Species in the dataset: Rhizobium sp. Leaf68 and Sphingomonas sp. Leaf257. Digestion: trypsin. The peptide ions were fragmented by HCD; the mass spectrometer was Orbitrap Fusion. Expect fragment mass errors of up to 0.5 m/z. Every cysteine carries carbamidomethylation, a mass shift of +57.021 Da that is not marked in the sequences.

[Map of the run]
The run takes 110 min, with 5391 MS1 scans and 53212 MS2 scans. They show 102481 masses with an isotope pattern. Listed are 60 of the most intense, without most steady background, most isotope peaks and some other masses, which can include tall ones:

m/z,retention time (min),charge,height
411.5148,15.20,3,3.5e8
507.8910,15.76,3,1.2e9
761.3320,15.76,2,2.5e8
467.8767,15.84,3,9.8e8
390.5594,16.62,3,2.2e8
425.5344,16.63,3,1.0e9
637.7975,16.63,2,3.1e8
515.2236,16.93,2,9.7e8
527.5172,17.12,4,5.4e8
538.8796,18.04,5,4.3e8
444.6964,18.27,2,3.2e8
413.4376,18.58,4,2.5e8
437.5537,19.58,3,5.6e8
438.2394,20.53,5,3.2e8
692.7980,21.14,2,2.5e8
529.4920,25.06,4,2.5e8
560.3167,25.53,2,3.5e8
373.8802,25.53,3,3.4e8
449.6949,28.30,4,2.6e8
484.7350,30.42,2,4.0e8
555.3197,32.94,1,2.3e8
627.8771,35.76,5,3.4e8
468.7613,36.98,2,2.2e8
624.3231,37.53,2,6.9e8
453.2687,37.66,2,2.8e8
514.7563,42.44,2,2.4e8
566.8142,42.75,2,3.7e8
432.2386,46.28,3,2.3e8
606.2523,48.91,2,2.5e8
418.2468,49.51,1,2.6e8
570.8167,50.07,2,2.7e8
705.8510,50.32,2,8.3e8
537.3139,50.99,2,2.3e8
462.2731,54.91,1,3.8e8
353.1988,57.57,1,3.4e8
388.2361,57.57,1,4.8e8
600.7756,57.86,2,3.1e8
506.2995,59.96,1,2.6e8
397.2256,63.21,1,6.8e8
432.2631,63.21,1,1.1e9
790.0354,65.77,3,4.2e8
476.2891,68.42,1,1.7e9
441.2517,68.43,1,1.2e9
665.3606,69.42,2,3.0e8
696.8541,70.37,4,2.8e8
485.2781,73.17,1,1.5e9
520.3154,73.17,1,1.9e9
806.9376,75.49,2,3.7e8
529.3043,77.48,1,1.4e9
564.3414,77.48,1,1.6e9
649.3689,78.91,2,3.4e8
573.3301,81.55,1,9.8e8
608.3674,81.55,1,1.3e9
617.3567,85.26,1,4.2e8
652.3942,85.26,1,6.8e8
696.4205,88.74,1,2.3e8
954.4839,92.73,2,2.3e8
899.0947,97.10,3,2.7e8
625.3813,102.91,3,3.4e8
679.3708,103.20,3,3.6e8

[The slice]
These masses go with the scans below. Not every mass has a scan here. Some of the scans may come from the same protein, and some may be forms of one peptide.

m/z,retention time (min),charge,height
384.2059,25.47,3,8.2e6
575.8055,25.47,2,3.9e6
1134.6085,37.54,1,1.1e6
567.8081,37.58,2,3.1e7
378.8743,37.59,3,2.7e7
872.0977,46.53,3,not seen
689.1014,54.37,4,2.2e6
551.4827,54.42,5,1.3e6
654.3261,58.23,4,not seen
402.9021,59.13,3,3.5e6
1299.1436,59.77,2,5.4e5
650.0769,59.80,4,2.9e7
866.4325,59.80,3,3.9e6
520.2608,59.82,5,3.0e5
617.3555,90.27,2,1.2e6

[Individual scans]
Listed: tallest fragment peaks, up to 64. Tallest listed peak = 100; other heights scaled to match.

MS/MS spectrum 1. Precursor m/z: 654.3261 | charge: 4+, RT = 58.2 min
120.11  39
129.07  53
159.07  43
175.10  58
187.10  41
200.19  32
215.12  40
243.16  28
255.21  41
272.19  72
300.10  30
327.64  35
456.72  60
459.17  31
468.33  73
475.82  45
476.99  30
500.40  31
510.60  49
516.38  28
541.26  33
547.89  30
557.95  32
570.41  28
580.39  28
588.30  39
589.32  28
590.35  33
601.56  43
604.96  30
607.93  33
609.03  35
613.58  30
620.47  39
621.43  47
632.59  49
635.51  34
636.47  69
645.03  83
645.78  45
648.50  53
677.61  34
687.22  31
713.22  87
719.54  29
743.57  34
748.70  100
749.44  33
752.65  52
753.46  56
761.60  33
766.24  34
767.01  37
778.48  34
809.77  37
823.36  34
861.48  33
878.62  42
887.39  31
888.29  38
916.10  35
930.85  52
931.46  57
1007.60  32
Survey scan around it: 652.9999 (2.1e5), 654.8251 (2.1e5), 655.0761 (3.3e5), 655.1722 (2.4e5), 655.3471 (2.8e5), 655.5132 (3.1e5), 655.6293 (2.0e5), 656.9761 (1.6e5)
Candidate: M(+15.99)GHAGAIVSGGQGGAEDKIAAMEAAGIK at M+1
Match confidence: probable, 90%
From: Succinate--CoA ligase subunit alpha (sucD, A0ABU5LLZ6, Sphingomonas sanguinis)
Fragment ions: a1+ at 120.11; y2-NH3+ at 243.16; y5+ at 459.17; b6+ at 541.26; b13++ or y6-H2O+ at 570.41; y6+ at 588.30; y7+ at 719.54; b8+ at 753.46; y9+ at 861.48; y19++ at 887.39; y20++ at 931.46

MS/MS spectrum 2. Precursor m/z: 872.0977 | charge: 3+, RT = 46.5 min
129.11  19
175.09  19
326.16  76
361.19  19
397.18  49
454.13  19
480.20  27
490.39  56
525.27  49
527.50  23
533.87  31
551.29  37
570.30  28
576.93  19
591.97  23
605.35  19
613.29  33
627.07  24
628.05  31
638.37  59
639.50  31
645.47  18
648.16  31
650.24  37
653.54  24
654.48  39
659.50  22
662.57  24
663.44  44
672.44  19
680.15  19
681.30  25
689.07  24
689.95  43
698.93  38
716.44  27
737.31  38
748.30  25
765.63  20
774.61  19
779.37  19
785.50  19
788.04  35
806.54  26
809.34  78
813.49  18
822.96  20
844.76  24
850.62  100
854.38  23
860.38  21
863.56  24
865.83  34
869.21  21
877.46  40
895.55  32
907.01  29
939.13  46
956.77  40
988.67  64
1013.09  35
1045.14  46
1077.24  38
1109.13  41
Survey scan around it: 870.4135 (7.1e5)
Candidate: MGHAGAIVSGGQGGAEDKIAAM(+15.99)EAAGIK at M+1
Match confidence: probable, 90%
From: Succinate--CoA ligase subunit alpha (sucD, A0ABU5LLZ6, Sphingomonas sanguinis)
Fragment ions: y1-H2O+ at 129.11; b3+ at 326.16; b4+ at 397.18; b5+ at 454.13; b6+ at 525.27; b12++ at 533.87; y6-H2O+ at 570.30; b7+ at 638.37; b7+ isotope at 639.50; y21+++ at 659.50; b8+ at 737.31; b17++ at 748.30; y16++ at 774.61; b26+++ at 785.50; y8+ at 806.54; y26+++ at 809.34; precursor-H2O+++ at 865.83; b19++ at 869.21; y9+ at 877.46; y19++ at 895.55; y20++ at 939.13; y21++ at 988.67; y22++ at 1045.14; y24++ at 1109.13

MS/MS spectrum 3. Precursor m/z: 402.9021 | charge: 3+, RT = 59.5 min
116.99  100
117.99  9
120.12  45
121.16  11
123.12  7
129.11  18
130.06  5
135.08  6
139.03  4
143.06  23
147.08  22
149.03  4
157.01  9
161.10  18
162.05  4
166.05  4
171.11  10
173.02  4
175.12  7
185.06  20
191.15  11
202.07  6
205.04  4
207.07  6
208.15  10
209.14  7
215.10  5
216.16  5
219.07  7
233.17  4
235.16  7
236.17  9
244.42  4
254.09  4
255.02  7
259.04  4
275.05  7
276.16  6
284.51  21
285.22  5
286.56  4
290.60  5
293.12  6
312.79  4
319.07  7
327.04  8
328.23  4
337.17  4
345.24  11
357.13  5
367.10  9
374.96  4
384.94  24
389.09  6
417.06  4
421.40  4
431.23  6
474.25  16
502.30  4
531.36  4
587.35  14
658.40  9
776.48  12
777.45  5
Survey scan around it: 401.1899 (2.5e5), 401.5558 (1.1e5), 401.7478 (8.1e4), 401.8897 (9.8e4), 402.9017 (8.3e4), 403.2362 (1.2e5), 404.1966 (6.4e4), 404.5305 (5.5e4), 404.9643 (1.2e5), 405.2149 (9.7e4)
Candidate: IGIM(+15.99)PGSIFKK
Match confidence: probable, 90%
From: Succinate--CoA ligase subunit alpha (sucD, A0ABU5LLZ6, Sphingomonas sanguinis)
Fragment ions: immonium F at 120.12; y1-H2O+ at 129.11; a2+ at 143.06; y1+ at 147.08; b2+ at 171.11; y5+++ at 208.15; b4+ at 431.23; y7+ at 776.48; y7+ isotope at 777.45

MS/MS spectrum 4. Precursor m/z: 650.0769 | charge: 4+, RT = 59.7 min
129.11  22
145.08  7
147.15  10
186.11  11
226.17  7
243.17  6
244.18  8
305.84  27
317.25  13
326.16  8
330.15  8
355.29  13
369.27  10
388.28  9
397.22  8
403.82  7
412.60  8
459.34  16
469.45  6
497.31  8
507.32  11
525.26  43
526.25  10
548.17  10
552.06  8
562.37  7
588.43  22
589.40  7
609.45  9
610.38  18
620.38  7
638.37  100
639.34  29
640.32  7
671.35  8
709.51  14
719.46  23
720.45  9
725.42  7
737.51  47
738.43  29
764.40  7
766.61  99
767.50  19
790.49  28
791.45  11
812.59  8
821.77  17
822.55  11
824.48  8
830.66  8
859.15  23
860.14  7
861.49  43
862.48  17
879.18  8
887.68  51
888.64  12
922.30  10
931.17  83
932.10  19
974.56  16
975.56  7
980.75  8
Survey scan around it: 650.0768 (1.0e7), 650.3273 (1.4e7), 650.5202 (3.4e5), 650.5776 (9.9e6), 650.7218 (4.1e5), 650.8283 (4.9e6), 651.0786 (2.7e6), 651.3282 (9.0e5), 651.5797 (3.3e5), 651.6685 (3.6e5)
Candidate: MGHAGAIVSGGQGGAEDKIAAMEAAGIK
Match confidence: confident, 99%
From: Succinate--CoA ligase subunit alpha (sucD, A0ABU5LLZ6, Sphingomonas sanguinis)
Fragment ions: y1-H2O+ at 129.11; y1+ at 147.15; y2-NH3+ at 243.17; y3+ at 317.25; b3+ at 326.16; b8++ or a4+ at 369.27; y4+ at 388.28; b4+ at 397.22; y5+ at 459.34; a6+ at 497.31; b6-H2O+ at 507.32; b6+ at 525.26; b6+ isotope at 526.25; y11++ at 552.06; b13++ at 562.37; y6+ at 588.43; y6+ isotope at 589.40; y12++ at 609.45; a7+ at 610.38; b7-H2O+ at 620.38; b7+ at 638.37; b7+ isotope at 639.34; y7+ at 719.46; y7+ isotope at 720.45; b8+ or b24+++ at 737.51; y16++ at 766.61; y8+ at 790.49; y8+ isotope at 791.45; b18++ at 812.59; b9+ at 824.48; y17++ at 830.66; y18++ at 859.15; y9+ at 861.49; y9+ isotope at 862.48; y19++ at 887.68; y20++ at 931.17; y10+ at 974.56; y10+ isotope at 975.56; y21++ at 980.75

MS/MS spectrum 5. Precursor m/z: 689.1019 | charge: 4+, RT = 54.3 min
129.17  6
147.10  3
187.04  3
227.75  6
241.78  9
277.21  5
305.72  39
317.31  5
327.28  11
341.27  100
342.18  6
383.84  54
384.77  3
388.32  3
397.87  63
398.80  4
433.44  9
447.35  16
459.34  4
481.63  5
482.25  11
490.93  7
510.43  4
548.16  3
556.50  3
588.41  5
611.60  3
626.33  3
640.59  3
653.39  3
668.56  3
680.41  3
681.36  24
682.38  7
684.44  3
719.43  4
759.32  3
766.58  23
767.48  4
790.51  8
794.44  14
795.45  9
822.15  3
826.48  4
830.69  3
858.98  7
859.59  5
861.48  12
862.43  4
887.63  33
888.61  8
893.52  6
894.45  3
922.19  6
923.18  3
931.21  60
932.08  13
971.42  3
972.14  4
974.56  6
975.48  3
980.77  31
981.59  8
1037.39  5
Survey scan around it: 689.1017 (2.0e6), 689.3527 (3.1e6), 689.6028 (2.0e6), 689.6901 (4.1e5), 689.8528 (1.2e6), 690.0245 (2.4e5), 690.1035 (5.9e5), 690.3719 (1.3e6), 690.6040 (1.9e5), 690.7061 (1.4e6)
Compared with scan 4, the neutral mass is about 156.10 Da heavier. Recurring here: that scan's y9+, y10+, y16++, y17++, y18++, y19++, y20++ and y21++. Moved by the same mass: scan 4's b3+ to 482.25 (b4+ here), b6+ to 681.36 (b7+ here), b7+ to 794.44 (b8+ here).
Candidate: RMGHAGAIVSGGQGGAEDKIAAMEAAGIK
Match confidence: confident, 99%
From: Succinate--CoA ligase subunit alpha (sucD, A0ABU5LLZ6, Sphingomonas sanguinis)
Fragment ions: y1+ at 147.10; b4++ at 241.78; b5++ at 277.21; b6++ at 305.72; b3-H2O+ at 327.28; b7++ at 341.27; y4+ at 388.32; b8++ at 397.87; b9++ at 447.35; y5+ at 459.34; b4+ at 482.25; y6+ at 588.41; b7+ at 681.36; b7+ isotope at 682.38; y7+ at 719.43; y16++ at 766.58; y8+ at 790.51; b8+ at 794.44; b8+ isotope at 795.45; y17++ at 830.69; y18++ at 858.98; y9+ at 861.48; y9+ isotope at 862.43; y19++ at 887.63; b9+ at 893.52; b9+ isotope at 894.45; y20++ at 931.21; y10+ at 974.56; y10+ isotope at 975.48; y21++ at 980.77

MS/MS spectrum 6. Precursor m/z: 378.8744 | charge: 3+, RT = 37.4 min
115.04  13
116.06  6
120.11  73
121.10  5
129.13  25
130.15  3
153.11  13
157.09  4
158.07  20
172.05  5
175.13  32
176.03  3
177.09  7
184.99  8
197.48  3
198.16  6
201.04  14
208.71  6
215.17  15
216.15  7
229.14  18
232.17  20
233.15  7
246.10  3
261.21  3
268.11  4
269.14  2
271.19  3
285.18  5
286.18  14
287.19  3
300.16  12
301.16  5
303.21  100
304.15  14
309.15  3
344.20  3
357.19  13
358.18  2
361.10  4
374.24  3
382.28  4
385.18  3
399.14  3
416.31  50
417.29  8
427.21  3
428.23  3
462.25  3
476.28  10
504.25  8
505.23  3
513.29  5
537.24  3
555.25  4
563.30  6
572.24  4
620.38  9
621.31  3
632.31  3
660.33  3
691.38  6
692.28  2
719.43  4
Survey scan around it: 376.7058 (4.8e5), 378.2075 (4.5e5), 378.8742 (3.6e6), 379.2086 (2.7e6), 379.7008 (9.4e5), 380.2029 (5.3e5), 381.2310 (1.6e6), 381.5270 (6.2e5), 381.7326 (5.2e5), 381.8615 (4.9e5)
Candidate: SKPMAGFIAGR
Match confidence: confident, 99%
From: Succinate--CoA ligase subunit alpha (sucD, A0ABU5LLZ6, Sphingomonas sanguinis)
Fragment ions: immonium F at 120.11; y1-NH3+ at 158.07; y1+ at 175.13; b2-H2O+ at 198.16; y2-NH3+ at 215.17; y2+ at 232.17; y3-NH3+ at 286.18; y3+ at 303.21; y4+ at 416.31; y4+ isotope at 417.29; b4-NH3+ at 427.21; y5+ at 563.30; b6+ at 572.24; y6+ at 620.38; y6+ isotope at 621.31; y7+ at 691.38; y7+ isotope at 692.28; b7+ at 719.43

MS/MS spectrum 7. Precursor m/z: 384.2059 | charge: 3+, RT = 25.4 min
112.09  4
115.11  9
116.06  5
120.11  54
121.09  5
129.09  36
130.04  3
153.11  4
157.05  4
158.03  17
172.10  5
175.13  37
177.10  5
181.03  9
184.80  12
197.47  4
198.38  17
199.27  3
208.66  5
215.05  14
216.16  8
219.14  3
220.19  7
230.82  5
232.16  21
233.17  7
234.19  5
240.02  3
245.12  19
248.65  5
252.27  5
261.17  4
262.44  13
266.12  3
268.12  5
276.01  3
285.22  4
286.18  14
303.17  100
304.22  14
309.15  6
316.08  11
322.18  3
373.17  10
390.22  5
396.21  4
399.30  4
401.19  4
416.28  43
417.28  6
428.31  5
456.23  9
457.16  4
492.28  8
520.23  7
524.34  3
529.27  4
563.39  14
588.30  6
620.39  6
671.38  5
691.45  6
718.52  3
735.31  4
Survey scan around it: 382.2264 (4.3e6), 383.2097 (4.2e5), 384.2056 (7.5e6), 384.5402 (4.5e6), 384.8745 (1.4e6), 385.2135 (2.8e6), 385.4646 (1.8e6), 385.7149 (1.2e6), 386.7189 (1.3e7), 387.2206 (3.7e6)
Relative to scan 6, this peptide measures about 15.99 Da heavier. Recurring here: scan 6's y1+, y2+, y3+, y4+, y5+, y6+ and y7+. Moved by the same mass: that scan's b6+ to 588.30, b7+ to 735.31.
Candidate: SKPM(+15.99)AGFIAGR
Match confidence: confident, 99%
From: Succinate--CoA ligase subunit alpha (sucD, A0ABU5LLZ6, Sphingomonas sanguinis)
Fragment ions: immonium F at 120.11; y1-NH3+ at 158.03; y1+ at 175.13; y2-NH3+ at 215.05; y2+ at 232.16; b5++ at 266.12; y3+ at 303.17; y4-NH3+ at 399.30; y4+ at 416.28; y4+ isotope at 417.28; y5+ at 563.39; b6+ at 588.30; y6+ at 620.39; y7+ at 691.45; b7+ at 735.31

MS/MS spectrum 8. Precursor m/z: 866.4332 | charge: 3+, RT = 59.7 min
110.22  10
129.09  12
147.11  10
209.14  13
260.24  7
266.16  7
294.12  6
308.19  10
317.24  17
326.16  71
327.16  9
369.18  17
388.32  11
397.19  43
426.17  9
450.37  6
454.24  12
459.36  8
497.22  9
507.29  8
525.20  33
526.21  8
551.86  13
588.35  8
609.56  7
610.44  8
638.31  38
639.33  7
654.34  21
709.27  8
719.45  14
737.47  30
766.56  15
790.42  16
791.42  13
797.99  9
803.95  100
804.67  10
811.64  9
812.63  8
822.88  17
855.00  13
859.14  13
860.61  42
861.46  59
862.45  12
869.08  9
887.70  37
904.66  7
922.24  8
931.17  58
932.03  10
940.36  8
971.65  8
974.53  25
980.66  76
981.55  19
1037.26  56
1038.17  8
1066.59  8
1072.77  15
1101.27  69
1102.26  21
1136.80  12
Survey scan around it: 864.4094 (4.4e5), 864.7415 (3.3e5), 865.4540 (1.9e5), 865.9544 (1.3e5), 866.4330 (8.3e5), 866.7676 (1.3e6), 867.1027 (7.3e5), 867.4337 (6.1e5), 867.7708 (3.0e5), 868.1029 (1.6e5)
Same neutral mass as scan 4, in a different charge state and at about the same time. Recurring here: scan 4's y10+, y11++, y12++, y16++, y18++, y19++, y20++ and y21++.
Candidate: MGHAGAIVSGGQGGAEDKIAAMEAAGIK
Match confidence: confident, 99%
From: Succinate--CoA ligase subunit alpha (sucD, A0ABU5LLZ6, Sphingomonas sanguinis)
Fragment ions: immonium H at 110.22; y1-H2O+ at 129.09; y1+ at 147.11; y2+ at 260.24; b3-H2O+ at 308.19; y3+ at 317.24; b3+ at 326.16; b8++ or a4+ at 369.18; y4+ at 388.32; b4+ at 397.19; a5+ at 426.17; b5+ at 454.24; y5+ at 459.36; a6+ at 497.22; b6-H2O+ at 507.29; b6+ at 525.20; b6+ isotope at 526.21; y11++ at 551.86; y6+ at 588.35; y12++ at 609.56; b7+ at 638.31; b7+ isotope at 639.33; y21+++ at 654.34; y7+ at 719.45; b8+ or b24+++ at 737.47; y16++ at 766.56; y8+ at 790.42; y27+++ at 822.88; y18++ at 859.14; precursor-H2O+++ at 860.61; y9+ at 861.46; y9+ isotope at 862.45; b19++ at 869.08; y19++ at 887.70; b20++ at 904.66; y20++ at 931.17; y21-H2O++ at 971.65; y10+ at 974.53; y21++ at 980.66; y22++ at 1037.26; b12+ at 1066.59; y23++ at 1072.77; y24++ at 1101.27; y25++ at 1136.80

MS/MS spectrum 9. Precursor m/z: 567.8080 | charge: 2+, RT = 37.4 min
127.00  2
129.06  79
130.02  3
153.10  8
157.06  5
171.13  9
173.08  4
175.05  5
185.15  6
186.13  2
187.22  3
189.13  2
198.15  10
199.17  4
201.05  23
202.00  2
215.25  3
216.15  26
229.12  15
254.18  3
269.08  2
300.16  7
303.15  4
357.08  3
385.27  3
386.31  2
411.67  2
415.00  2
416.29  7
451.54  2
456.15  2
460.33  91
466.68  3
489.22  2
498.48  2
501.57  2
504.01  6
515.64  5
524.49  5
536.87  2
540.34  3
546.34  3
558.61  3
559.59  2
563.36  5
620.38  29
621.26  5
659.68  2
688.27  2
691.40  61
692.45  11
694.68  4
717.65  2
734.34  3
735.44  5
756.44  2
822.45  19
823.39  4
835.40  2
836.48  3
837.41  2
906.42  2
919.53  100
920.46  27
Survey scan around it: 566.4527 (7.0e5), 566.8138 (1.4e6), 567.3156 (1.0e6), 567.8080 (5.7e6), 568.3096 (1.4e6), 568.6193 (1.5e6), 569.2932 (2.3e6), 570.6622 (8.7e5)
The same neutral mass as scan 6, in a different charge state and at about the same time. Shared peaks include scan 6's y1+, y3+, y5+, y6+ and y7+.
Candidate: SKPMAGFIAGR
Match confidence: confident, 99%
From: Succinate--CoA ligase subunit alpha (sucD, A0ABU5LLZ6, Sphingomonas sanguinis)
Fragment ions: y1-H2O+ at 157.06; y1+ at 175.05; b2-H2O+ at 198.15; b2+ at 216.15; y3+ at 303.15; y9++ at 460.33; y10++ at 524.49; y5-NH3+ at 546.34; y5+ at 563.36; y6+ at 620.38; y6+ isotope at 621.26; y7+ at 691.40; y7+ isotope at 692.45; y8+ at 822.45; y8+ isotope at 823.39; y9+ at 919.53; y9+ isotope at 920.46

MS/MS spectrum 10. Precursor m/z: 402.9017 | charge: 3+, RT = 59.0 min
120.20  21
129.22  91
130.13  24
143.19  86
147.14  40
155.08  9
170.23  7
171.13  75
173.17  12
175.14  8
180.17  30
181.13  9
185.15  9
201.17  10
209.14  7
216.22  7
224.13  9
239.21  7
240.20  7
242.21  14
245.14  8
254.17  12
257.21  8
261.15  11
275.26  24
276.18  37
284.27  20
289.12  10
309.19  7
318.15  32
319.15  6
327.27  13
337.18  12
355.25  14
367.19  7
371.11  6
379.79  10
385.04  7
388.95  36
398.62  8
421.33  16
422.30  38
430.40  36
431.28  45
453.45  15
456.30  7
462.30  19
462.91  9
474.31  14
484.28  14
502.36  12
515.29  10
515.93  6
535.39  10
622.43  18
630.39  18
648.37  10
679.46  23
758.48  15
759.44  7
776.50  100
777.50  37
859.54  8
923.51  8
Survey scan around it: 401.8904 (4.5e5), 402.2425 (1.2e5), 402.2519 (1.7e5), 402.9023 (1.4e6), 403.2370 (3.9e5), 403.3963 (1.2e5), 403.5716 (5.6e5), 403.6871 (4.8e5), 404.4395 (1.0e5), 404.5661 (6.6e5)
The same precursor as scan 3 and at about the same time. The peaks in common include that scan's b2+, b4+, y1+ and y7+.
Candidate: IGIM(+15.99)PGSIFKK
Match confidence: confident, 99%
From: Succinate--CoA ligase subunit alpha (sucD, A0ABU5LLZ6, Sphingomonas sanguinis)
Fragment ions: immonium F at 120.20; y1-H2O+ at 129.22; a2+ at 143.19; y1+ at 147.14; b2+ at 171.13; b4++ at 216.22; y2-H2O+ at 257.21; y2+ at 275.26; b3+ at 284.27; y7-H2O++ at 379.79; y7++ at 388.95; y3+ at 422.30; b4+ at 431.28; y8-H2O++ at 453.45; y8++ at 462.30; y4+ at 535.39; y5+ at 622.43; y6+ at 679.46; y7-H2O+ at 758.48; y7+ at 776.50; y7+ isotope at 777.50; y8+ at 923.51

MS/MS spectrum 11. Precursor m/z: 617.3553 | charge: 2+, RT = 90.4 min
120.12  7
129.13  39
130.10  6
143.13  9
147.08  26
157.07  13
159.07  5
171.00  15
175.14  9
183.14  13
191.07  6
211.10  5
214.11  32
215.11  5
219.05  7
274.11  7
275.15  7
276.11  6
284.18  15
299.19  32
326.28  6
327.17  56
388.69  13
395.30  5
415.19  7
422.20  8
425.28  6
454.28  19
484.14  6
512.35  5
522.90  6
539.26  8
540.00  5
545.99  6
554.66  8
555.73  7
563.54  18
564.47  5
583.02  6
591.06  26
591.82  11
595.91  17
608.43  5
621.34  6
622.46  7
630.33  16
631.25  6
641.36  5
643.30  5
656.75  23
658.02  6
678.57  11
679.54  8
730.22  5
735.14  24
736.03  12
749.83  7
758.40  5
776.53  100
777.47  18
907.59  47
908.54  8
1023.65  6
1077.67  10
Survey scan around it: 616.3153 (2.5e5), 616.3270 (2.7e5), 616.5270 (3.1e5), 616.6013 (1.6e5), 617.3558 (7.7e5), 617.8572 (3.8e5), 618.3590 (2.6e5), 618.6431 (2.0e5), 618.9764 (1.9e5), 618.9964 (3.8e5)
Relative to scan 10, this peptide measures about 27.01 Da heavier. Shared peaks include scan 10's y1+, y2+, y3+, y5+, y7+ and y7++.
Candidate: (+43.01)-IGIMPGSIFKK
Match confidence: probable, 90%
From: Succinate--CoA ligase subunit alpha (sucD, A0ABU5LLZ6, Sphingomonas sanguinis)
Fragment ions: immonium F at 120.12; a1+ at 129.13; y1+ at 147.08; b1+ at 157.07; b2+ at 214.11; y2+ at 275.15; a3+ at 299.19; b3+ at 327.17; y7++ at 388.69; y3+ at 422.20; y8++ at 454.28; y10++ at 539.26; precursor-H2O++ at 608.43; y5+ at 622.46; y7-H2O+ at 758.40; y7+ at 776.53; y7+ isotope at 777.47; y8+ at 907.59; y8+ isotope at 908.54; y10+ at 1077.67

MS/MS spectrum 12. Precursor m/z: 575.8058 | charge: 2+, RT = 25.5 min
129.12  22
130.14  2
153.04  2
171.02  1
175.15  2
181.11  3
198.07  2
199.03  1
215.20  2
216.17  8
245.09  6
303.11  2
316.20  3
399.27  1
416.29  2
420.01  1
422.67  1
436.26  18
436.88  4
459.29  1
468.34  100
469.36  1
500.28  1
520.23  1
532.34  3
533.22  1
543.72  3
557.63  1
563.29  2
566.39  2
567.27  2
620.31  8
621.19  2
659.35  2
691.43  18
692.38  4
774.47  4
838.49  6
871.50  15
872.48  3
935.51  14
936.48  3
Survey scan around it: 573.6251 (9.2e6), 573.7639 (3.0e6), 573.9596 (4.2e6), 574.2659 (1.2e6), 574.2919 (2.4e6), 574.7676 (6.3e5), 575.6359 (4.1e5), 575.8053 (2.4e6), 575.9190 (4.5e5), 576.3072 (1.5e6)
Same neutral mass as scan 7, at another charge and at about the same time. Shared peaks include scan 7's y1+, y3+, y4+, y5+, y6+ and y7+.
Candidate: SKPM(+15.99)AGFIAGR
Match confidence: confident, 99%
From: Succinate--CoA ligase subunit alpha (sucD, A0ABU5LLZ6, Sphingomonas sanguinis)
Fragment ions: y1+ at 175.15; b2-H2O+ at 198.07; b2+ at 216.17; y3+ at 303.11; y4+ at 416.29; y9++ at 468.34; y10++ at 532.34; y5+ at 563.29; y6+ at 620.31; y6+ isotope at 621.19; y7+ at 691.43; y7+ isotope at 692.38; y8+ at 838.49; y9+ at 935.51; y9+ isotope at 936.48

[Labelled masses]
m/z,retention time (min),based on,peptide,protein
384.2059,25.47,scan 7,SKPM(+15.99)AGFIAGR,sucD
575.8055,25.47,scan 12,SKPM(+15.99)AGFIAGR,sucD
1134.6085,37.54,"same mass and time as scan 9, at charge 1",SKPMAGFIAGR,sucD
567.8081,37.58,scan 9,SKPMAGFIAGR,sucD
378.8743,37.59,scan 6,SKPMAGFIAGR,sucD
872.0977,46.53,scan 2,MGHAGAIVSGGQGGAEDKIAAM(+15.99)EAAGIK at M+1,sucD
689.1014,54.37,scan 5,RMGHAGAIVSGGQGGAEDKIAAMEAAGIK,sucD
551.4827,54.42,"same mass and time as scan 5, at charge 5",RMGHAGAIVSGGQGGAEDKIAAMEAAGIK,sucD
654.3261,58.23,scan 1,M(+15.99)GHAGAIVSGGQGGAEDKIAAMEAAGIK at M+1,sucD
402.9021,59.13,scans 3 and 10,IGIM(+15.99)PGSIFKK,sucD
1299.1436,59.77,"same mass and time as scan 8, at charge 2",MGHAGAIVSGGQGGAEDKIAAMEAAGIK,sucD
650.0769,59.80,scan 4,MGHAGAIVSGGQGGAEDKIAAMEAAGIK,sucD
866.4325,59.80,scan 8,MGHAGAIVSGGQGGAEDKIAAMEAAGIK,sucD
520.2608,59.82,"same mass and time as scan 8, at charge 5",MGHAGAIVSGGQGGAEDKIAAMEAAGIK,sucD
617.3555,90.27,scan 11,(+43.01)-IGIMPGSIFKK,sucD

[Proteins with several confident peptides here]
- Scans 1, 2, 3, 4, 5, 6, 7, 8, 9, 10, 11 and 12: 4 peptides of Succinate--CoA ligase subunit alpha (sucD, A0ABU5LLZ6, Sphingomonas sanguinis). These scans cover residues 135-145, 231-241 and 248-276 of its 294 residues.